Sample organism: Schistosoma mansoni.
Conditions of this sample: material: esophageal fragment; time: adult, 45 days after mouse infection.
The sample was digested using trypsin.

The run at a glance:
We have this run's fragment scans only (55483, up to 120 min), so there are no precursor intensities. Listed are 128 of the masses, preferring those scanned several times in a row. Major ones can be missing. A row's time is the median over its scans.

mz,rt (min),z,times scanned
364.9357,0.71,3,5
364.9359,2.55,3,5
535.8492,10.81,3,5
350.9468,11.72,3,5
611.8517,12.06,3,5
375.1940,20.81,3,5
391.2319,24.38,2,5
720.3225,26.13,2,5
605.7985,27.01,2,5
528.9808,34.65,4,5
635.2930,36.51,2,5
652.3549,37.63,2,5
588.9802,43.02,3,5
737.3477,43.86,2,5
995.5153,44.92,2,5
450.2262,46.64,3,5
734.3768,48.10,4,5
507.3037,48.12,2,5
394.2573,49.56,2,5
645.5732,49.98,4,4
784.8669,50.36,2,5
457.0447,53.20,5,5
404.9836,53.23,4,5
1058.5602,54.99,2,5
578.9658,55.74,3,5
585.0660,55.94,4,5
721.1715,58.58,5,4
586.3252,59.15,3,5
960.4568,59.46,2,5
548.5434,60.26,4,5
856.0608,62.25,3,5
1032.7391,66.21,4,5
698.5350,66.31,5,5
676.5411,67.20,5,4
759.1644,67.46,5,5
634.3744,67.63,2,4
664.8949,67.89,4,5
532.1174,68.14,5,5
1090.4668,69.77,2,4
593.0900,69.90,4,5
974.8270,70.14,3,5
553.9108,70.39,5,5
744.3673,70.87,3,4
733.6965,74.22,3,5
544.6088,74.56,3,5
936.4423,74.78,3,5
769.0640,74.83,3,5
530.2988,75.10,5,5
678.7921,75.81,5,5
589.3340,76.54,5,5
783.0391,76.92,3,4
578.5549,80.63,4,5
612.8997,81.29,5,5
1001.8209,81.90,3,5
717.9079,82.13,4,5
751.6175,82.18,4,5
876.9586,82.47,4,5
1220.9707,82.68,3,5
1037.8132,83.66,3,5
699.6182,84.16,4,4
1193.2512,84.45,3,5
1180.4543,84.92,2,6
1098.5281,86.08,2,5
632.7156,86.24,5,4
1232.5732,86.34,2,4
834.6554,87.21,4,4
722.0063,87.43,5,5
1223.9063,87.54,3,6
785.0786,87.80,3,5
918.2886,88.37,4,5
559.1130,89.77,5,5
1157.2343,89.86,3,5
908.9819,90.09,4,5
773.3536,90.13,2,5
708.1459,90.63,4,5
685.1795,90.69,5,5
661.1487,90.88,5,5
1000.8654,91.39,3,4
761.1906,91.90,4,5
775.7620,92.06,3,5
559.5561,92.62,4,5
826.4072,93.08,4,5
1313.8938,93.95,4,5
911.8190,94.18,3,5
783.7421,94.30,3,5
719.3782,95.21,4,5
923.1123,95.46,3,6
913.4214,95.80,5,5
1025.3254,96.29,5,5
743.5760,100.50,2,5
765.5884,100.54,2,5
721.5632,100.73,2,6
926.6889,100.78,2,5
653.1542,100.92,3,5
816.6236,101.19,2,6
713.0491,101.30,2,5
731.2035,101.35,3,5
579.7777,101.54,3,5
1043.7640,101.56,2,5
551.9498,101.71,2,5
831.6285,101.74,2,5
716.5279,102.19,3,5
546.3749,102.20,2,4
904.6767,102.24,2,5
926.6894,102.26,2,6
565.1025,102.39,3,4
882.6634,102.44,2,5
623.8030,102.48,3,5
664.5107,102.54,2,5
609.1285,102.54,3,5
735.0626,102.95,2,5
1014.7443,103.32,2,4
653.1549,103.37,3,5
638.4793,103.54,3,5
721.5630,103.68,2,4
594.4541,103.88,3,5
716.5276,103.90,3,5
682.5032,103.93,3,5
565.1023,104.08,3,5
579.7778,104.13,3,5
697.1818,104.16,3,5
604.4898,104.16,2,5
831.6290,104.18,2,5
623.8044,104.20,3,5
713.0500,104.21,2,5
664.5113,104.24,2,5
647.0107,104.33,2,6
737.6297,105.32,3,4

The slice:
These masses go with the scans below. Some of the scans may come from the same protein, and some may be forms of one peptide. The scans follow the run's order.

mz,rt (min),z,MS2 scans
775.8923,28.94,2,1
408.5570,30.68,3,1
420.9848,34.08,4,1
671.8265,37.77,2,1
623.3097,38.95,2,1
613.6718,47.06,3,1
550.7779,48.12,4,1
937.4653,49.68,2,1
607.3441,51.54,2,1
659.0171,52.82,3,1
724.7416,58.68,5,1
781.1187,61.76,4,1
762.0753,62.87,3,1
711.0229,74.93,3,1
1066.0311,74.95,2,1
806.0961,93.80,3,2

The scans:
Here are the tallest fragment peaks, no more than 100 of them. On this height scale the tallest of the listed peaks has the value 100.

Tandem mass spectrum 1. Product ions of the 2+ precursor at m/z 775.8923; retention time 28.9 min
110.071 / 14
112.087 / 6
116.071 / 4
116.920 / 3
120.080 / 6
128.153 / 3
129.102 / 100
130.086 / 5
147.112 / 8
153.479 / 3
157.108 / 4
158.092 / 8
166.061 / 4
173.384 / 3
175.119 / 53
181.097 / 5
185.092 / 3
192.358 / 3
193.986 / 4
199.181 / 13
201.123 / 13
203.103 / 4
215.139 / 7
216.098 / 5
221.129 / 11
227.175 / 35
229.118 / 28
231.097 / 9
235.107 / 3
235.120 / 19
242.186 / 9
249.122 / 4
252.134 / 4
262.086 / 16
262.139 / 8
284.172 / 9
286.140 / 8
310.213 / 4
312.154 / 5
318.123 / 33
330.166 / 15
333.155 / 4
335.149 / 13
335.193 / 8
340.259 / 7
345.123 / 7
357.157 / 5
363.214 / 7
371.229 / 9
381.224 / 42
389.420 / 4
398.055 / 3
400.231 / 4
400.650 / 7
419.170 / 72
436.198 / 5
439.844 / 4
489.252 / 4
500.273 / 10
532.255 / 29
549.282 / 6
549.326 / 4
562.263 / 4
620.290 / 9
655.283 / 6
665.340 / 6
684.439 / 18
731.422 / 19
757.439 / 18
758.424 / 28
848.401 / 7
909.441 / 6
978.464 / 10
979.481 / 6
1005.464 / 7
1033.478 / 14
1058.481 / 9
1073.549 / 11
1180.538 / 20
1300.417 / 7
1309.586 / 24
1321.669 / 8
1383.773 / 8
Matched peaks:
y1 +K 147.112
y2 +D 262.139
y5 +TQE 620.290
y7 +VE 848.401
y9 +GQ 1033.478
y10 +F 1180.538
y11 +E 1309.586
b2 +IK 242.186
b3 +E 371.229
y1-H2O 129.102
y1-NH3 130.086
immonium F 120.080
Proposed peptides:
#1 IKEFGQVETQEDK - 0.90
From: ZU5 domain-containing protein (A0A5K4FE98)

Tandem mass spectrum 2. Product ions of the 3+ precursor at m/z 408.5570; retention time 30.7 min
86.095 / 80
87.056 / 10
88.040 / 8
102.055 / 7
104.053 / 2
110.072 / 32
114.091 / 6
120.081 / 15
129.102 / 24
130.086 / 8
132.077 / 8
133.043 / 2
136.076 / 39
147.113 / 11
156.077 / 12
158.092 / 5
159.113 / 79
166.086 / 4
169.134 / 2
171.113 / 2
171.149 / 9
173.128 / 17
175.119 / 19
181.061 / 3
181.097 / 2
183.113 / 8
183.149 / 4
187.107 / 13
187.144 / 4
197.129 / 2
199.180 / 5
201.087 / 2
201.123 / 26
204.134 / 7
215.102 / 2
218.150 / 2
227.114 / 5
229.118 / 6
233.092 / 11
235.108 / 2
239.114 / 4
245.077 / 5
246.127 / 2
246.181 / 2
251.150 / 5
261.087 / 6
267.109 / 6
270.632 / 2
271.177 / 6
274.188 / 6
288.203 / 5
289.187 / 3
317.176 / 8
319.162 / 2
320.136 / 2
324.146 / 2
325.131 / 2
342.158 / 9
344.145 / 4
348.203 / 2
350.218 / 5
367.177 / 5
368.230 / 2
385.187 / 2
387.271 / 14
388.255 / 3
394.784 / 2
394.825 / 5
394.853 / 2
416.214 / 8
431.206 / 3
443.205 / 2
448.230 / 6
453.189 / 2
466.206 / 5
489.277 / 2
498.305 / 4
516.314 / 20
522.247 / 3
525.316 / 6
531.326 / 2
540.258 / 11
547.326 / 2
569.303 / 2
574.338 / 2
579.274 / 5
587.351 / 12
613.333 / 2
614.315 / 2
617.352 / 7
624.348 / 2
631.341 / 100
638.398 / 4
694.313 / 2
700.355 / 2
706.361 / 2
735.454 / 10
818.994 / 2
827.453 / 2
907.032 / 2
Matched peaks:
y1 +K 147.113
y2 +A 218.150
y3 +A 289.187
y4 +V 388.255
y5 +H 525.316
y6 +L 638.398
y7 +P 735.454
y7++ 368.230
y1-H2O 129.102
y1-NH3 130.086
y2-NH3 201.123
y3-H2O 271.177
a1 87.056
internal-PLH 348.203
internal-LHV 350.218
immonium L/I 86.095
immonium H 110.072
immonium C(cam) 133.043
Proposed peptides:
#1 NC(+57.02)ITPLHVAAK - 0.99
From: ZU5 domain-containing protein (A0A5K4FE98)

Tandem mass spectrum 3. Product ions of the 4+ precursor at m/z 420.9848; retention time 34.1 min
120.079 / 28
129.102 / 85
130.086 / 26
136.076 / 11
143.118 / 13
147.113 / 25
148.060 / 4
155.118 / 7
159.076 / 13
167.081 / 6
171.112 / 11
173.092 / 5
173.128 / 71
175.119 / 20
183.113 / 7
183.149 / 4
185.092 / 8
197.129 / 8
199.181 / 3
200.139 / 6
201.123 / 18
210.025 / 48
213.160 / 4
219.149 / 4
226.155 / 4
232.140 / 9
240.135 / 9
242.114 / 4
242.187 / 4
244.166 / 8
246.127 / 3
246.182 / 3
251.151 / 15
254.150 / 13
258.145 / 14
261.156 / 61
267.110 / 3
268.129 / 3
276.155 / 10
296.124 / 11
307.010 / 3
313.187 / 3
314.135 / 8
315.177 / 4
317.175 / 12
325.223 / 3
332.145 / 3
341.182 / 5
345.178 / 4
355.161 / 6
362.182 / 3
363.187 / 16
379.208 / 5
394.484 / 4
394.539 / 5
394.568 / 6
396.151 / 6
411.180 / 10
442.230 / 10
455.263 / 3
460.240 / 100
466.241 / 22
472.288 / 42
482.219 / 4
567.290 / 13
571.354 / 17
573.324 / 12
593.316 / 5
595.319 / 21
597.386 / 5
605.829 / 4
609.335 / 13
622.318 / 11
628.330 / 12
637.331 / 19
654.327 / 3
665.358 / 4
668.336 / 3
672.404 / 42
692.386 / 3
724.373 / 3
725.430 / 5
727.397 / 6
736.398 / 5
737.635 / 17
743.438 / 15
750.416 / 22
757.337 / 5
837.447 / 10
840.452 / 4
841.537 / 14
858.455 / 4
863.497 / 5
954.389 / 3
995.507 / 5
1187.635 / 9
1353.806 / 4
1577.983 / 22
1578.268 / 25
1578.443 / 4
Matched peaks:
y1 +K 147.113
y2 +E 276.155
y3 +S 363.187
y4 +P 460.240
y5 +I 573.324
b2 +SA 159.076
b8 858.455
b9 +H 995.507
y1-H2O 129.102
y1-NH3 130.086
y2-H2O 258.145
y3-H2O 345.178
y3-H2O++ 173.092
y4-H2O 442.230
b3-H2O 242.114
b4-H2O 341.182
b8-H2O 840.452
internal-PSE-H2O 296.124
internal-PSE 314.135
internal-EEH 396.151
Proposed peptides:
#1 SATVLKEEHIIPSEK - 0.99
From: ZU5 domain-containing protein (A0A5K4FE98)

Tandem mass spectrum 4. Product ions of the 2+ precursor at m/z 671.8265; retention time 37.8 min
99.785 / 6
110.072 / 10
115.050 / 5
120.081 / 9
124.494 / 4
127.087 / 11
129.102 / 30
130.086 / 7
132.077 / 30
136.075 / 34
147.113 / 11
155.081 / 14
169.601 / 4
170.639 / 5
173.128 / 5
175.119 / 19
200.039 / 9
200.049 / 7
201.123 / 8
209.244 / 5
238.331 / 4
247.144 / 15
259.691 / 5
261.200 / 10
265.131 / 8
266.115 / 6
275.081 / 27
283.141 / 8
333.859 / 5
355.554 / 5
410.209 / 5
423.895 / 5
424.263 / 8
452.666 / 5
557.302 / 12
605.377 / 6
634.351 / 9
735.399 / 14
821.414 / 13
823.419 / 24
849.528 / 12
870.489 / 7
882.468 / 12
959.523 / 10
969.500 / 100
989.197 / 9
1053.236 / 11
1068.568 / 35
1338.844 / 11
Matched peaks:
y1 +R 175.119
y6 634.351
y7 +T 735.399
y8 +F 882.468
y9 +S 969.500
y10 +V 1068.568
b2 +NC(+57.02) 275.081
immonium F 120.081
Proposed peptides:
#1 NC(+57.02)VSFTTTVSAR - 0.99
From: ZU5 domain-containing protein (A0A5K4FE98)

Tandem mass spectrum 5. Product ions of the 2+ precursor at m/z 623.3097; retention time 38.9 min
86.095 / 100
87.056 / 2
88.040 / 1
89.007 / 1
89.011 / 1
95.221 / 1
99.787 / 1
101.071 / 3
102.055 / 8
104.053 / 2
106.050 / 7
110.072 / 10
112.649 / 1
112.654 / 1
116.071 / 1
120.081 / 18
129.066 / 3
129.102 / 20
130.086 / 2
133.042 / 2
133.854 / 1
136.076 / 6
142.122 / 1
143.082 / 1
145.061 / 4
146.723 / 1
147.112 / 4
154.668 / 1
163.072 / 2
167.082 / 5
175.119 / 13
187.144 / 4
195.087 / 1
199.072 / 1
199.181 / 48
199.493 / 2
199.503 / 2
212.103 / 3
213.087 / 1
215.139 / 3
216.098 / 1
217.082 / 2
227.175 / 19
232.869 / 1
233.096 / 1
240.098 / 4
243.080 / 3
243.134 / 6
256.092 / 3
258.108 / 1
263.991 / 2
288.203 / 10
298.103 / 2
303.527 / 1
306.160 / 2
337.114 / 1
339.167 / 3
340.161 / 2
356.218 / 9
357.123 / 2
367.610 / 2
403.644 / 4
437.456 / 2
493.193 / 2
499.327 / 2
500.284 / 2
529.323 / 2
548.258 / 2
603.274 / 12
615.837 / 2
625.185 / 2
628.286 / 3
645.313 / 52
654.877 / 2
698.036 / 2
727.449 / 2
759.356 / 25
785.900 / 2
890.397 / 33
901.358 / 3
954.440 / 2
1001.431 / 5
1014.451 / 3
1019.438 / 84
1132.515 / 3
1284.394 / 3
Matched peaks:
y1 +R 175.119
y2 +M 306.160
y4 +NQ 548.258
y5 +P 645.313
y6 +N 759.356
y7 +M 890.397
y8 +E 1019.438
y9 +I 1132.515
b2 +II 227.175
b3 +E 356.218
y5-NH3 628.286
y8-H2O 1001.431
a2 199.181
internal-NP 212.103
internal-IE-CO 215.139
internal-IE 243.134
internal-PNQ 340.161
immonium L/I 86.095
immonium N 87.056
immonium Q 101.071
immonium E 102.055
immonium M 104.053
Proposed peptides:
#1 IIEMNPNQMR - 0.99
From: ZU5 domain-containing protein (A0A5K4FE98)

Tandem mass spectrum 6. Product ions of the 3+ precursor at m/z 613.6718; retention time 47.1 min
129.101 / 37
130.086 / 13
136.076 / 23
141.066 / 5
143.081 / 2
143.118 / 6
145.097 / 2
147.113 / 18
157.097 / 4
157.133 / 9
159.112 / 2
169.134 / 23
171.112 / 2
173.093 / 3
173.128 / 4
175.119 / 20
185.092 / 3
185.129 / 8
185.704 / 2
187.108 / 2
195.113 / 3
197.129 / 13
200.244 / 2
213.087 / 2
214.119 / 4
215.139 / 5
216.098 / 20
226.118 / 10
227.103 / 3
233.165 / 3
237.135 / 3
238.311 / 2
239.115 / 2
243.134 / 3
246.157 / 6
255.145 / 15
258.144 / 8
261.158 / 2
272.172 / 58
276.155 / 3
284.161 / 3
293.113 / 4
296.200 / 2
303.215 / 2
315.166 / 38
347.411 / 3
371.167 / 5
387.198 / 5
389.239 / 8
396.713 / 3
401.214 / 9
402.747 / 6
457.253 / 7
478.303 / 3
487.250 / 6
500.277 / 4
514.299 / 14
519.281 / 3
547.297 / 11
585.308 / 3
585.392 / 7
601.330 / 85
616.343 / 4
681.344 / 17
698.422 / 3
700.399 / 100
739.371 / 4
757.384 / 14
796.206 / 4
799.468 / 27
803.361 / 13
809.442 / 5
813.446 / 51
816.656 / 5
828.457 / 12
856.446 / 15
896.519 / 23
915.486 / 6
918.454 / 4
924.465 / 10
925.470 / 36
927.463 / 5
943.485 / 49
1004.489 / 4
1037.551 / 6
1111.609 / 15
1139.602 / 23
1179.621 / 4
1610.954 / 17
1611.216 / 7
Matched peaks:
y1 +R 175.119
y2 +P 272.172
y3 +E 401.214
y4 +I 514.299
y5 +S 601.330
y6 +V 700.399
y7 +V 799.468
y8 +P 896.519
b2 +LA 185.129
b7 757.384
b8 +V 856.446
b9 +S 943.485
b11 +PV 1139.602
y2-NH3 255.145
b7-H2O 739.371
b9-H2O 925.470
a2 157.133
a8 828.457
a9 915.486
a11 1111.609
internal-SP-CO 157.097
internal-VS-CO 159.112
internal-PV-CO 169.134
internal-SP 185.092
internal-VS 187.108
internal-PV 197.129
internal-IE-CO 215.139
internal-EP 227.103
internal-IE 243.134
internal-VSP 284.161
internal-PVV 296.200
Proposed peptides:
#1 LADDRVSVSPVVSIEPR - 0.99
From: ZU5 domain-containing protein (A0A5K4FE98)

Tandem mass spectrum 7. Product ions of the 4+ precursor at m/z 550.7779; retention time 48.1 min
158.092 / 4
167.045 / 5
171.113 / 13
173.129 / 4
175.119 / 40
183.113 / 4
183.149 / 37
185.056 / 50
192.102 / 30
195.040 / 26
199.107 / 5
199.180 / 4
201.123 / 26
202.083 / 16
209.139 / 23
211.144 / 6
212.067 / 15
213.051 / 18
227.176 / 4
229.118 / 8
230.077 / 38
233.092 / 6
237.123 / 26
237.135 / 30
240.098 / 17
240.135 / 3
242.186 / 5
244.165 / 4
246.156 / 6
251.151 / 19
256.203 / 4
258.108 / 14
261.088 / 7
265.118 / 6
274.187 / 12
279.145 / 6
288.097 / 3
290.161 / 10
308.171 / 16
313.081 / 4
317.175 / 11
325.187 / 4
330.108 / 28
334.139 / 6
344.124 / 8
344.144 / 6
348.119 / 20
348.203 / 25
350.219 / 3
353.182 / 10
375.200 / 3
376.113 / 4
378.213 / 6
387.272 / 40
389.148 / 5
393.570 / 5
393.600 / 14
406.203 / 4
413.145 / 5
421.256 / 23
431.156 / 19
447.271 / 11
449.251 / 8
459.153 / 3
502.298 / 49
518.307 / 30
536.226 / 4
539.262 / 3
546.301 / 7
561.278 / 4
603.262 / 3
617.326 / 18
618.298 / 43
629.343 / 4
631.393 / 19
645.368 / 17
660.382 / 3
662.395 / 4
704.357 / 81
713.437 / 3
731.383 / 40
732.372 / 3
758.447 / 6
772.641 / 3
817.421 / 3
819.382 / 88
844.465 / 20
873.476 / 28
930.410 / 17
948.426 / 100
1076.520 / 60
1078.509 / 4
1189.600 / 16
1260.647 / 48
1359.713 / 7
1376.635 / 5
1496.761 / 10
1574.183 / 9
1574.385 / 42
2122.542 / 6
Matched peaks:
y1 +R 175.119
y2 +V 274.187
y3 +I 387.272
y4 +D 502.298
y5 +D 617.326
y6 +S 704.357
y7 +D 819.382
y8 +E 948.426
y9 +K 1076.520
y10 +I 1189.600
y11 +A 1260.647
y12 +V 1359.713
b2 +DN 230.077
y1-NH3 158.092
y8-H2O 930.410
b2-H2O 212.067
b2-NH3 213.051
b3-NH3 376.113
a2 202.083
internal-VA 171.113
internal-PL-CO 183.149
internal-TP 199.107
internal-DI-CO 201.123
internal-HV-CO 209.139
internal-PL 211.144
internal-DI 229.118
internal-YT-CO 237.123
internal-HV 237.135
internal-IK 242.186
internal-LH 251.151
internal-YT 265.118
internal-HVA 308.171
internal-DDI 344.144
internal-PLH 348.203
internal-LHV 350.219
internal-LHVA 421.256
internal-PLHV 447.271
internal-TPLH 449.251
internal-PLHVA 518.307
internal-PLHVAI 631.393
Proposed peptides:
#1 DNYTPLHVAIKEDSDDIVR - 0.99
From: ZU5 domain-containing protein (A0A5K4FE98)

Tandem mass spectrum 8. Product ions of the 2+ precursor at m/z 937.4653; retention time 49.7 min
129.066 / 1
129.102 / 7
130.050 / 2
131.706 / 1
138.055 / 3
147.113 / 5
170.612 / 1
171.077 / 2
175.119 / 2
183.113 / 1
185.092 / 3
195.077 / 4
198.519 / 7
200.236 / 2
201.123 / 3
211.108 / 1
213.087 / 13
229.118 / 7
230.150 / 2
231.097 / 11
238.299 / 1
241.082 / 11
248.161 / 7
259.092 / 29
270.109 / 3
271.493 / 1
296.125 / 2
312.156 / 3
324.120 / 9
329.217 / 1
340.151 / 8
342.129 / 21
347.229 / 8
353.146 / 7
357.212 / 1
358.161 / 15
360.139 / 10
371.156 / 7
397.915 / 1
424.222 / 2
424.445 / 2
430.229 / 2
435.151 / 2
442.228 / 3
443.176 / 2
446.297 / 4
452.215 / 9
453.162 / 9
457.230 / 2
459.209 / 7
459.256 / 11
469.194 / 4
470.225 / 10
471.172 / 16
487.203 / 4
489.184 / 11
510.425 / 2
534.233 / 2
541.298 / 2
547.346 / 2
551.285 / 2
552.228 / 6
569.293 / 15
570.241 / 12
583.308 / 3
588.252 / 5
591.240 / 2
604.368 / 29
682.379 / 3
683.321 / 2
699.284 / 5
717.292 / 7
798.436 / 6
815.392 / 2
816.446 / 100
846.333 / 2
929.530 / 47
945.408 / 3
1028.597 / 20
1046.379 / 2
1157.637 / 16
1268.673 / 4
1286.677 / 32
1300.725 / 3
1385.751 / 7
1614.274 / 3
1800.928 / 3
Matched peaks:
y1 +K 147.113
y2 +T 248.161
y3 +V 347.229
y4 +V 446.297
y5 +T 547.346
y6 +G 604.368
y8 +PD 816.446
y9 +L 929.530
y10 +V 1028.597
y11 +E 1157.637
y12 +E 1286.677
y13 +V 1385.751
b2 +ET 231.097
b3 +E 360.139
b4 +E 489.184
b5 +V 588.252
b6 +E 717.292
b7 +E 846.333
b8 +V 945.408
y1-H2O 129.102
y2-H2O 230.150
y3-H2O 329.217
y8-H2O 798.436
y12-H2O 1268.673
b2-H2O 213.087
b3-H2O 342.129
b4-H2O 471.172
b5-H2O 570.241
b6-H2O 699.284
internal-TV-H2O 183.113
internal-TV 201.123
internal-EV-H2O 211.108
internal-EV 229.118
internal-EE-H2O 241.082
internal-EE 259.092
internal-PDG 270.109
internal-EEV-H2O 340.151
internal-GTVV 357.212
internal-EEV 358.161
internal-PDGT 371.156
internal-VEEV 457.230
internal-TEEV 459.209
internal-PDGTV 470.225
internal-EEVE 487.203
internal-PDGTVV 569.293
Proposed peptides:
#1 ETEEVEEVLPDGTVVTK - 0.99
From: ZU5 domain-containing protein (A0A5K4FE98)

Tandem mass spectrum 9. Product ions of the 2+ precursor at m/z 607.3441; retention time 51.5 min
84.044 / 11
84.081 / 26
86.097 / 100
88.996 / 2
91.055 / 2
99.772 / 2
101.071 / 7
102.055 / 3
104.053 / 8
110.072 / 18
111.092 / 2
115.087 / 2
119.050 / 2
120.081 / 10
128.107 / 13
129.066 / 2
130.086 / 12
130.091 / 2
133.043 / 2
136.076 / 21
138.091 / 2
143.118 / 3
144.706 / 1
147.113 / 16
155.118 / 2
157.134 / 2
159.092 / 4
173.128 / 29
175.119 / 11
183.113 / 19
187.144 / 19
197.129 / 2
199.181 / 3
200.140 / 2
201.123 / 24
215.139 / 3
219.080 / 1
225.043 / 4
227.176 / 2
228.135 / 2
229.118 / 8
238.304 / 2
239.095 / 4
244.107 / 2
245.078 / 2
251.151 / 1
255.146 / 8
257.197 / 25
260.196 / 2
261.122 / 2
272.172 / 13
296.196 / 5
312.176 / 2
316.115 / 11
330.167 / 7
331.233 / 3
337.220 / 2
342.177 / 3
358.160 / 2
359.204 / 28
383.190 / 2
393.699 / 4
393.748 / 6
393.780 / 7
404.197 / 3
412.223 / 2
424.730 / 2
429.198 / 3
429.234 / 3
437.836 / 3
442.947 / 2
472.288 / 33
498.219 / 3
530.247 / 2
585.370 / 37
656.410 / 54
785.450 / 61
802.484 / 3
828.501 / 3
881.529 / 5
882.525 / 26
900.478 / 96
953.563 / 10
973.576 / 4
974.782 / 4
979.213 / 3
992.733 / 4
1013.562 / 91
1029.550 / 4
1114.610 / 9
Matched peaks:
y1 +R 175.119
y2 +P 272.172
y3 +S 359.204
y4 +I 472.288
y5 +L 585.370
y6 +A 656.410
y7 +E 785.450
y8 +D 900.478
y9 +L 1013.562
y10 +T 1114.610
b2 +VT 201.123
b4 +LD 429.234
y2-NH3 255.146
y3-NH3 342.177
b2-H2O 183.113
b3-H2O 296.196
a2 173.128
internal-TL-CO 187.144
internal-TL-H2O 197.129
internal-LI-CO 199.181
internal-TL 215.139
internal-LI 227.176
internal-LD 229.118
internal-DE 245.078
internal-DEA 316.115
internal-TLD 330.167
internal-LDE 358.160
internal-LDEA 429.198
immonium E-H2O 84.044
immonium L/I 86.097
immonium E 102.055
Proposed peptides:
#1 VTLDEALISPR - 0.99
From: ZU5 domain-containing protein (A0A5K4FE98)

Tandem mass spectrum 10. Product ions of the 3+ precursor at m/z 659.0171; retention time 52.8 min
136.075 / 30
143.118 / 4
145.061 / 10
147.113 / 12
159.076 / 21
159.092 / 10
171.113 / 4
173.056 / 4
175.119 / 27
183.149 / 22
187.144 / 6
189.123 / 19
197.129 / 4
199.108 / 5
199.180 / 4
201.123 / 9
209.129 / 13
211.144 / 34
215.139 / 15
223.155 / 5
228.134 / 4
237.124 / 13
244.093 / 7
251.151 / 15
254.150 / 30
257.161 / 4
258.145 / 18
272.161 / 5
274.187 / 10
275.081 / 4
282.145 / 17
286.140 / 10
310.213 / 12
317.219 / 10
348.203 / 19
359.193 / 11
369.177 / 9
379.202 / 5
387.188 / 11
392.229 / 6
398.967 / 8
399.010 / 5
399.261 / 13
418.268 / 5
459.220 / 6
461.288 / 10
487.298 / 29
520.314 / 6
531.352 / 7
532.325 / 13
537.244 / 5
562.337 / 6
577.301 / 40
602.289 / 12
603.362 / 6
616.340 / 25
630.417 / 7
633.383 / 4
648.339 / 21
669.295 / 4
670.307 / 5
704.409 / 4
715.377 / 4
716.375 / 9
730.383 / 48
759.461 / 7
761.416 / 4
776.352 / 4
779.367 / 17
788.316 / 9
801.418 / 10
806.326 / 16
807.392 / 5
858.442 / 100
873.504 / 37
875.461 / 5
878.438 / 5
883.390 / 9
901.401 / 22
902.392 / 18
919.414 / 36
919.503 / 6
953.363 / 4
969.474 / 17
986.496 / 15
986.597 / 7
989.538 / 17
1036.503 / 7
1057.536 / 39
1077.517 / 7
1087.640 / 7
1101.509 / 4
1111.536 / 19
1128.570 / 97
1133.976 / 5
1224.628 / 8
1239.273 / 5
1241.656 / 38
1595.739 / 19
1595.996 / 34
Matched peaks:
y1 +R 175.119
y2 +V 274.187
y4 +NV 487.298
y5 +E 616.340
y6 +N 730.383
y7 +A 801.418
y8 +G 858.442
y9 +Q 986.496
y10 +A 1057.536
y11 +A 1128.570
y12 +L 1241.656
b2 +N(+0.98)G 173.056
b3 +L 286.140
b4 +T 387.188
b10 989.538
y2-NH3 257.161
y9-NH3 969.474
y11-NH3 1111.536
y12-NH3 1224.628
b4-H2O 369.177
b7-H2O 716.375
a2 145.061
a3 258.145
a4 359.193
internal-GL-CO 143.118
internal-GL 171.113
internal-PL-CO 183.149
internal-LT-CO 187.144
internal-LT-H2O 197.129
internal-TP 199.108
internal-PL 211.144
internal-LT 215.139
internal-LH-CO 223.155
internal-NE 244.093
internal-LH 251.151
internal-GLT-H2O 254.150
internal-GLT 272.161
internal-PLH 348.203
internal-PLHL 461.288
internal-PLHLA 532.325
internal-PLHLAA 603.362
Proposed peptides:
#1 N(+0.98)GLTPLHLAAQGANENVVR - 0.98
From: ZU5 domain-containing protein (A0A5K4FE98)

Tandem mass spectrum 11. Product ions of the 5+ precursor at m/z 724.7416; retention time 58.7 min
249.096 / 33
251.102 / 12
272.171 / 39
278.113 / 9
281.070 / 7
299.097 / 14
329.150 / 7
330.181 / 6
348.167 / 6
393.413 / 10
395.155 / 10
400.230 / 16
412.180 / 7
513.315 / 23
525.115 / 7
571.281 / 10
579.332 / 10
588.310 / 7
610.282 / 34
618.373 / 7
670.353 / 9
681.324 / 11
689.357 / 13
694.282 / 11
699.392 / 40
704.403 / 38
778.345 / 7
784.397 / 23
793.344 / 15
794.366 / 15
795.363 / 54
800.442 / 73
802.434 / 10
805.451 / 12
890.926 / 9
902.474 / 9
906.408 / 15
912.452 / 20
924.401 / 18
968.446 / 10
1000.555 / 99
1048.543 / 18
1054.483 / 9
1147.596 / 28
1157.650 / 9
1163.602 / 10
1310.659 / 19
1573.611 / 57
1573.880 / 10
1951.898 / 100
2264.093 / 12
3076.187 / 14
Matched peaks:
y6 704.403
y7 +T 805.451
y10 +DLN 1147.596
y11 +Y 1310.659
y15++ 890.926
b5 610.282
b6 +A 681.324
b7 +N 795.363
b8 +E 924.401
y3-NH3 400.230
y4-NH3 513.315
y8-NH3 902.474
y17-NH3++ 968.446
b2-H2O 249.096
b7-NH3 778.345
b8-H2O 906.408
Proposed peptides:
#1 EHTLEANEQAINDSLGDAFDHYDLNTSSLNKR via the M+2 peak - 0.85
From: ZU5 domain-containing protein (A0A5K4FE98)

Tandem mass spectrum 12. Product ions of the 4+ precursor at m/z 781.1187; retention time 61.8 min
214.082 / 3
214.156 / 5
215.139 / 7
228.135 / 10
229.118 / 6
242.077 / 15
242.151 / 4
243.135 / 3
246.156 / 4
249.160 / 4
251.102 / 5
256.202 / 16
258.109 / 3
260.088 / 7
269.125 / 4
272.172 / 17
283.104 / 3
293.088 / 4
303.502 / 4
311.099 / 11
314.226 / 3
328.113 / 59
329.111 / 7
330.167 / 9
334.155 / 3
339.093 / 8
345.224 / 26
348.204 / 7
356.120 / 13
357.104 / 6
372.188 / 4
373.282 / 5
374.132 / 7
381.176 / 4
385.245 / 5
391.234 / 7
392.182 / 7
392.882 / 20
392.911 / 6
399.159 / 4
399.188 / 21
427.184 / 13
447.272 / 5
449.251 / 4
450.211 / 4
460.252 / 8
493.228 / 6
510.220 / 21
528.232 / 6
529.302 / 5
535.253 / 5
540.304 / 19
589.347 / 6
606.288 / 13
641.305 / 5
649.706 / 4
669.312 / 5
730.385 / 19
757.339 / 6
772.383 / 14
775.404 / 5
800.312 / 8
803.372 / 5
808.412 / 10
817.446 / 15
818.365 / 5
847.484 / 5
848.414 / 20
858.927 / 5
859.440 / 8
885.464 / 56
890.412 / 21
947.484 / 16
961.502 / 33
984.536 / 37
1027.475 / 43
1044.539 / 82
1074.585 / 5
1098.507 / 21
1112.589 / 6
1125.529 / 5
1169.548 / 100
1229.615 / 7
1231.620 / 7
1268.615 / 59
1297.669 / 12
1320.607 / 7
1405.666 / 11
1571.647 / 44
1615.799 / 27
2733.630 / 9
Matched peaks:
y2 +AR 246.156
y3 +V 345.224
y4 +D 460.252
y7 +GNV 730.385
y8 +C(+57.02) 890.412
y9 +H 1027.475
y10 +A 1098.507
y11 +A 1169.548
y12 +V 1268.615
y13 +H 1405.666
y15 +PL 1615.799
y15++ 808.412
y16++ +T 858.927
b3 +N(+0.98)GS 260.088
b4 +N 374.132
b8 800.312
b3-H2O 242.077
b4-H2O 356.120
b4-NH3 357.104
internal-VAA 242.151
internal-PDD 328.113
internal-TID 330.167
internal-PLH 348.204
internal-IDY 392.182
internal-PDDV 427.184
internal-PLHV 447.272
internal-TPLH 449.251
internal-TIDY 493.228
internal-PDDVT 528.232
internal-PLHVAA 589.347
Proposed peptides:
#1 N(+0.98)GSNPDDVTIDYLTPLHVAAHC(+57.02)GNVDVAR - 0.90
From: ZU5 domain-containing protein (A0A5K4FE98)

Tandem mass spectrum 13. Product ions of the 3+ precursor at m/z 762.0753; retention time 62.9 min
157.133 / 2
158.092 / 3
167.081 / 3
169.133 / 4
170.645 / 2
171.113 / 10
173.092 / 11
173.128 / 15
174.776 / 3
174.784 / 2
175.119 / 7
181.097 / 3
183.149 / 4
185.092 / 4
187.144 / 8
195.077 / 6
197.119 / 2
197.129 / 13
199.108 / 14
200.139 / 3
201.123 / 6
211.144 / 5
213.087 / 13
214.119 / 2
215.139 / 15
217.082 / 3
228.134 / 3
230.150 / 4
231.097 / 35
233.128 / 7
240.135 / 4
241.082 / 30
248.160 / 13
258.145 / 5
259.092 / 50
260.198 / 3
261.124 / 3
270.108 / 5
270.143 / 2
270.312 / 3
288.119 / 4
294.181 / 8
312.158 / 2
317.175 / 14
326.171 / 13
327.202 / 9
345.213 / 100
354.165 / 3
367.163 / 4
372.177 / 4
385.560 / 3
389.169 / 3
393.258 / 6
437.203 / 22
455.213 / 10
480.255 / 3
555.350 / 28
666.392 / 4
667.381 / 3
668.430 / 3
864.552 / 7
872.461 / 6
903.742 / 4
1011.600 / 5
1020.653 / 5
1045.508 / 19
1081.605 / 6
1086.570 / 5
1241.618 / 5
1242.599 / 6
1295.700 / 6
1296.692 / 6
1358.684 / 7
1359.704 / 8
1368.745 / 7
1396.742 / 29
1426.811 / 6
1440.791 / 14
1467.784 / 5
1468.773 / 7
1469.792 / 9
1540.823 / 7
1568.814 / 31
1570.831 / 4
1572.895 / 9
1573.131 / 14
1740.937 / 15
Matched peaks:
y2 +TK 248.160
y3 +P 345.213
y5 +PL 555.350
y6 +L 668.430
y8 +PV 864.552
y9 +R 1020.653
y15 1740.937
b2 +EE 259.092
b3 +I 372.177
y2-H2O 230.150
y3-H2O 327.202
b2-H2O 241.082
b3-H2O 354.165
b4-H2O 455.213
a2 231.097
internal-ATD-H2O 270.108
internal-ATD 288.119
internal-TATD 389.169
Proposed peptides:
#1 EEITATDVFEERPVLPLPTK - 0.90
From: ZU5 domain-containing protein (A0A5K4FE98)

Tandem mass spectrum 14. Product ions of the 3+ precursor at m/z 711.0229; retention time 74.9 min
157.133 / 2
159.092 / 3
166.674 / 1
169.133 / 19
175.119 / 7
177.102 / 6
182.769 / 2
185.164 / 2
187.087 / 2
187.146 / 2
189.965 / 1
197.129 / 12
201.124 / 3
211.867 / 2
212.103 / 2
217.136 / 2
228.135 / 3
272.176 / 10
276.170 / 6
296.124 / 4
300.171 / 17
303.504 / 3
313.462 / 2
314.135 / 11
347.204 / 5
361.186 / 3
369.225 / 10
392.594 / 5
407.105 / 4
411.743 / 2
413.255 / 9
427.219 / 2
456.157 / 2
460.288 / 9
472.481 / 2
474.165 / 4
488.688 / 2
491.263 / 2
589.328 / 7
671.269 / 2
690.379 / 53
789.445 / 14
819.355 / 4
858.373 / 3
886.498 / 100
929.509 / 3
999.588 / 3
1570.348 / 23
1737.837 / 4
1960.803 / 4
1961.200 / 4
Matched peaks:
y1 +R 175.119
y2 +T 276.170
y3 +A 347.204
y4 +L 460.288
y5 +E 589.328
y6 +T 690.379
y7 +V 789.445
y8 +P 886.498
y9 +I 999.588
b2 +LW 300.171
b3 +L 413.255
b6 +MDC(+57.02) 819.355
a2 272.176
internal-PV-CO 169.133
internal-PV 197.129
internal-VT 201.124
internal-PTD-H2O 296.124
internal-PTD 314.135
internal-MDC(+57.02) 407.105
internal-PTDI 427.219
internal-DC(+57.02)PT 474.165
immonium W 159.092
Proposed peptides:
#1 LWLMDC(+57.02)PTDIPVTELATR - 0.99
From: ZU5 domain-containing protein (A0A5K4FE98)

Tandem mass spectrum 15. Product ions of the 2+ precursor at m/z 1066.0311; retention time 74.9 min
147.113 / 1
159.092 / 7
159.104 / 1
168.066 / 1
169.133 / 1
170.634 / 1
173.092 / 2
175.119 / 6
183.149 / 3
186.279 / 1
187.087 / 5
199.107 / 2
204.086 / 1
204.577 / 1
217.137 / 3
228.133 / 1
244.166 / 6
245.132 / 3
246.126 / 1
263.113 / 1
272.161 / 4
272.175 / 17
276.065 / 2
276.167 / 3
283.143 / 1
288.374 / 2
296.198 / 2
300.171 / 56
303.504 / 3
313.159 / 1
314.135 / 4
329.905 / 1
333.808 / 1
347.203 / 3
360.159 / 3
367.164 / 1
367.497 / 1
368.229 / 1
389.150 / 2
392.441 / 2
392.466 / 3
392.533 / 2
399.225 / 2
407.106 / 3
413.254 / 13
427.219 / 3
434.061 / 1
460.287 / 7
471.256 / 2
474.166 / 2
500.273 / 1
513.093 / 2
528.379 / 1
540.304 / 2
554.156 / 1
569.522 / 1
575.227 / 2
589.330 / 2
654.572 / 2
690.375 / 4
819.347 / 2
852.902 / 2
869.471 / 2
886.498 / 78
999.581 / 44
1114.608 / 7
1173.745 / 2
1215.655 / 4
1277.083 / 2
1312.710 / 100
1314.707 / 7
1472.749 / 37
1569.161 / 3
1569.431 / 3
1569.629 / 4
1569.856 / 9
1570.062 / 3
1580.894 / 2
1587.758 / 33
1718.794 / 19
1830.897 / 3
The same neutral mass as scan 14, at another charge and at about the same time. Recurring here: scan 14's y1, y2, y3, y4, y5, y6, y8 and y9.
Matched peaks:
y1 +R 175.119
y2 +T 276.167
y3 +A 347.203
y4 +L 460.287
y5 +E 589.330
y6 +T 690.375
y8 +PV 886.498
y9 +I 999.581
y10 +D 1114.608
y11 +T 1215.655
y12 +P 1312.710
y13 +C(+57.02) 1472.749
y14 +D 1587.758
y15 +M 1718.794
b2 +LW 300.171
b3 +L 413.254
b6 +MDC(+57.02) 819.347
y8-NH3 869.471
a2 272.175
internal-AT 173.092
internal-PT 199.107
internal-LM-CO 217.137
internal-LM 245.132
internal-DC(+57.02) 276.065
internal-PTD 314.135
internal-LMD 360.159
internal-MDC(+57.02) 407.106
internal-PTDI 427.219
internal-DC(+57.02)PT 474.166
internal-PVTEL 540.304
immonium W 159.092
Proposed peptides:
#1 LWLMDC(+57.02)PTDIPVTELATR - 0.99
From: ZU5 domain-containing protein (A0A5K4FE98)

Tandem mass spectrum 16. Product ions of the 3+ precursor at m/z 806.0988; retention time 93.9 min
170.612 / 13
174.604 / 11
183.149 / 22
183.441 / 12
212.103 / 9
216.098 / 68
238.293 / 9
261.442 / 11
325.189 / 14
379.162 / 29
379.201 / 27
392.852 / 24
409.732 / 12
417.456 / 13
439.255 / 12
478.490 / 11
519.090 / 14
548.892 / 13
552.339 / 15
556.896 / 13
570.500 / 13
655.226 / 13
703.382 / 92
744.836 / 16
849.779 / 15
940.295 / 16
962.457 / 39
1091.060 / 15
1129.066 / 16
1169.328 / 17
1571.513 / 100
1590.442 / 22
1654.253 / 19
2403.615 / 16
Matched peaks:
y3 +MTK 379.201
y6 +PNI 703.382
y9 +GSD 962.457
b2 +TN 216.098
b3 +Y 379.162
internal-PNI 325.189
internal-PIVE 439.255
internal-PIVEL 552.339
Proposed peptides:
#1 TNYLPIVELLLNAGSDPNIMTK - 0.60
From: ZU5 domain-containing protein (A0A5K4FE98), if the peptide is right

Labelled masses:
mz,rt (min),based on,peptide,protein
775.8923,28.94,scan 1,IKEFGQVETQEDK,ZU5 domain-containing protein (A0A5K4FE98)
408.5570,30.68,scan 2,NC(+57.02)ITPLHVAAK,ZU5 domain-containing protein (A0A5K4FE98)
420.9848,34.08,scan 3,SATVLKEEHIIPSEK,ZU5 domain-containing protein (A0A5K4FE98)
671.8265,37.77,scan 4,NC(+57.02)VSFTTTVSAR,ZU5 domain-containing protein (A0A5K4FE98)
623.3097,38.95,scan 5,IIEMNPNQMR,ZU5 domain-containing protein (A0A5K4FE98)
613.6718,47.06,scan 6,LADDRVSVSPVVSIEPR,ZU5 domain-containing protein (A0A5K4FE98)
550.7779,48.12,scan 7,DNYTPLHVAIKEDSDDIVR,ZU5 domain-containing protein (A0A5K4FE98)
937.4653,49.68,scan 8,ETEEVEEVLPDGTVVTK,ZU5 domain-containing protein (A0A5K4FE98)
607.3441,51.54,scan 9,VTLDEALISPR,ZU5 domain-containing protein (A0A5K4FE98)
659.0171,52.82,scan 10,N(+0.98)GLTPLHLAAQGANENVVR,ZU5 domain-containing protein (A0A5K4FE98)
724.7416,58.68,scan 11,EHTLEANEQAINDSLGDAFDHYDLNTSSLNKR via the M+2 peak,ZU5 domain-containing protein (A0A5K4FE98)
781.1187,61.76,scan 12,N(+0.98)GSNPDDVTIDYLTPLHVAAHC(+57.02)GNVDVAR,ZU5 domain-containing protein (A0A5K4FE98)
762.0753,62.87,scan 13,EEITATDVFEERPVLPLPTK,ZU5 domain-containing protein (A0A5K4FE98)
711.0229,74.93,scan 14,LWLMDC(+57.02)PTDIPVTELATR,ZU5 domain-containing protein (A0A5K4FE98)
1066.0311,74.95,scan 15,LWLMDC(+57.02)PTDIPVTELATR,ZU5 domain-containing protein (A0A5K4FE98)
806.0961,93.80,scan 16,TNYLPIVELLLNAGSDPNIMTK (uncertain),"ZU5 domain-containing protein (A0A5K4FE98), if the peptide is right"

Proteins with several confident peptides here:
- Scans 1, 2, 3, 4, 5, 6, 7, 8, 9, 10, 11, 12, 13, 14 and 15: 14 peptides of ZU5 domain-containing protein (A0A5K4FE98). These scans cover residues 490-500, 556-574, 579-607, 754-772, 1285-1294, 1329-1360, 1431-1447, 1508-1537, 1764-1783, 1789-1799, 2216-2232, 2410-2424 and 2525-2537 of its 3126 residues. Scan 16 may belong here too.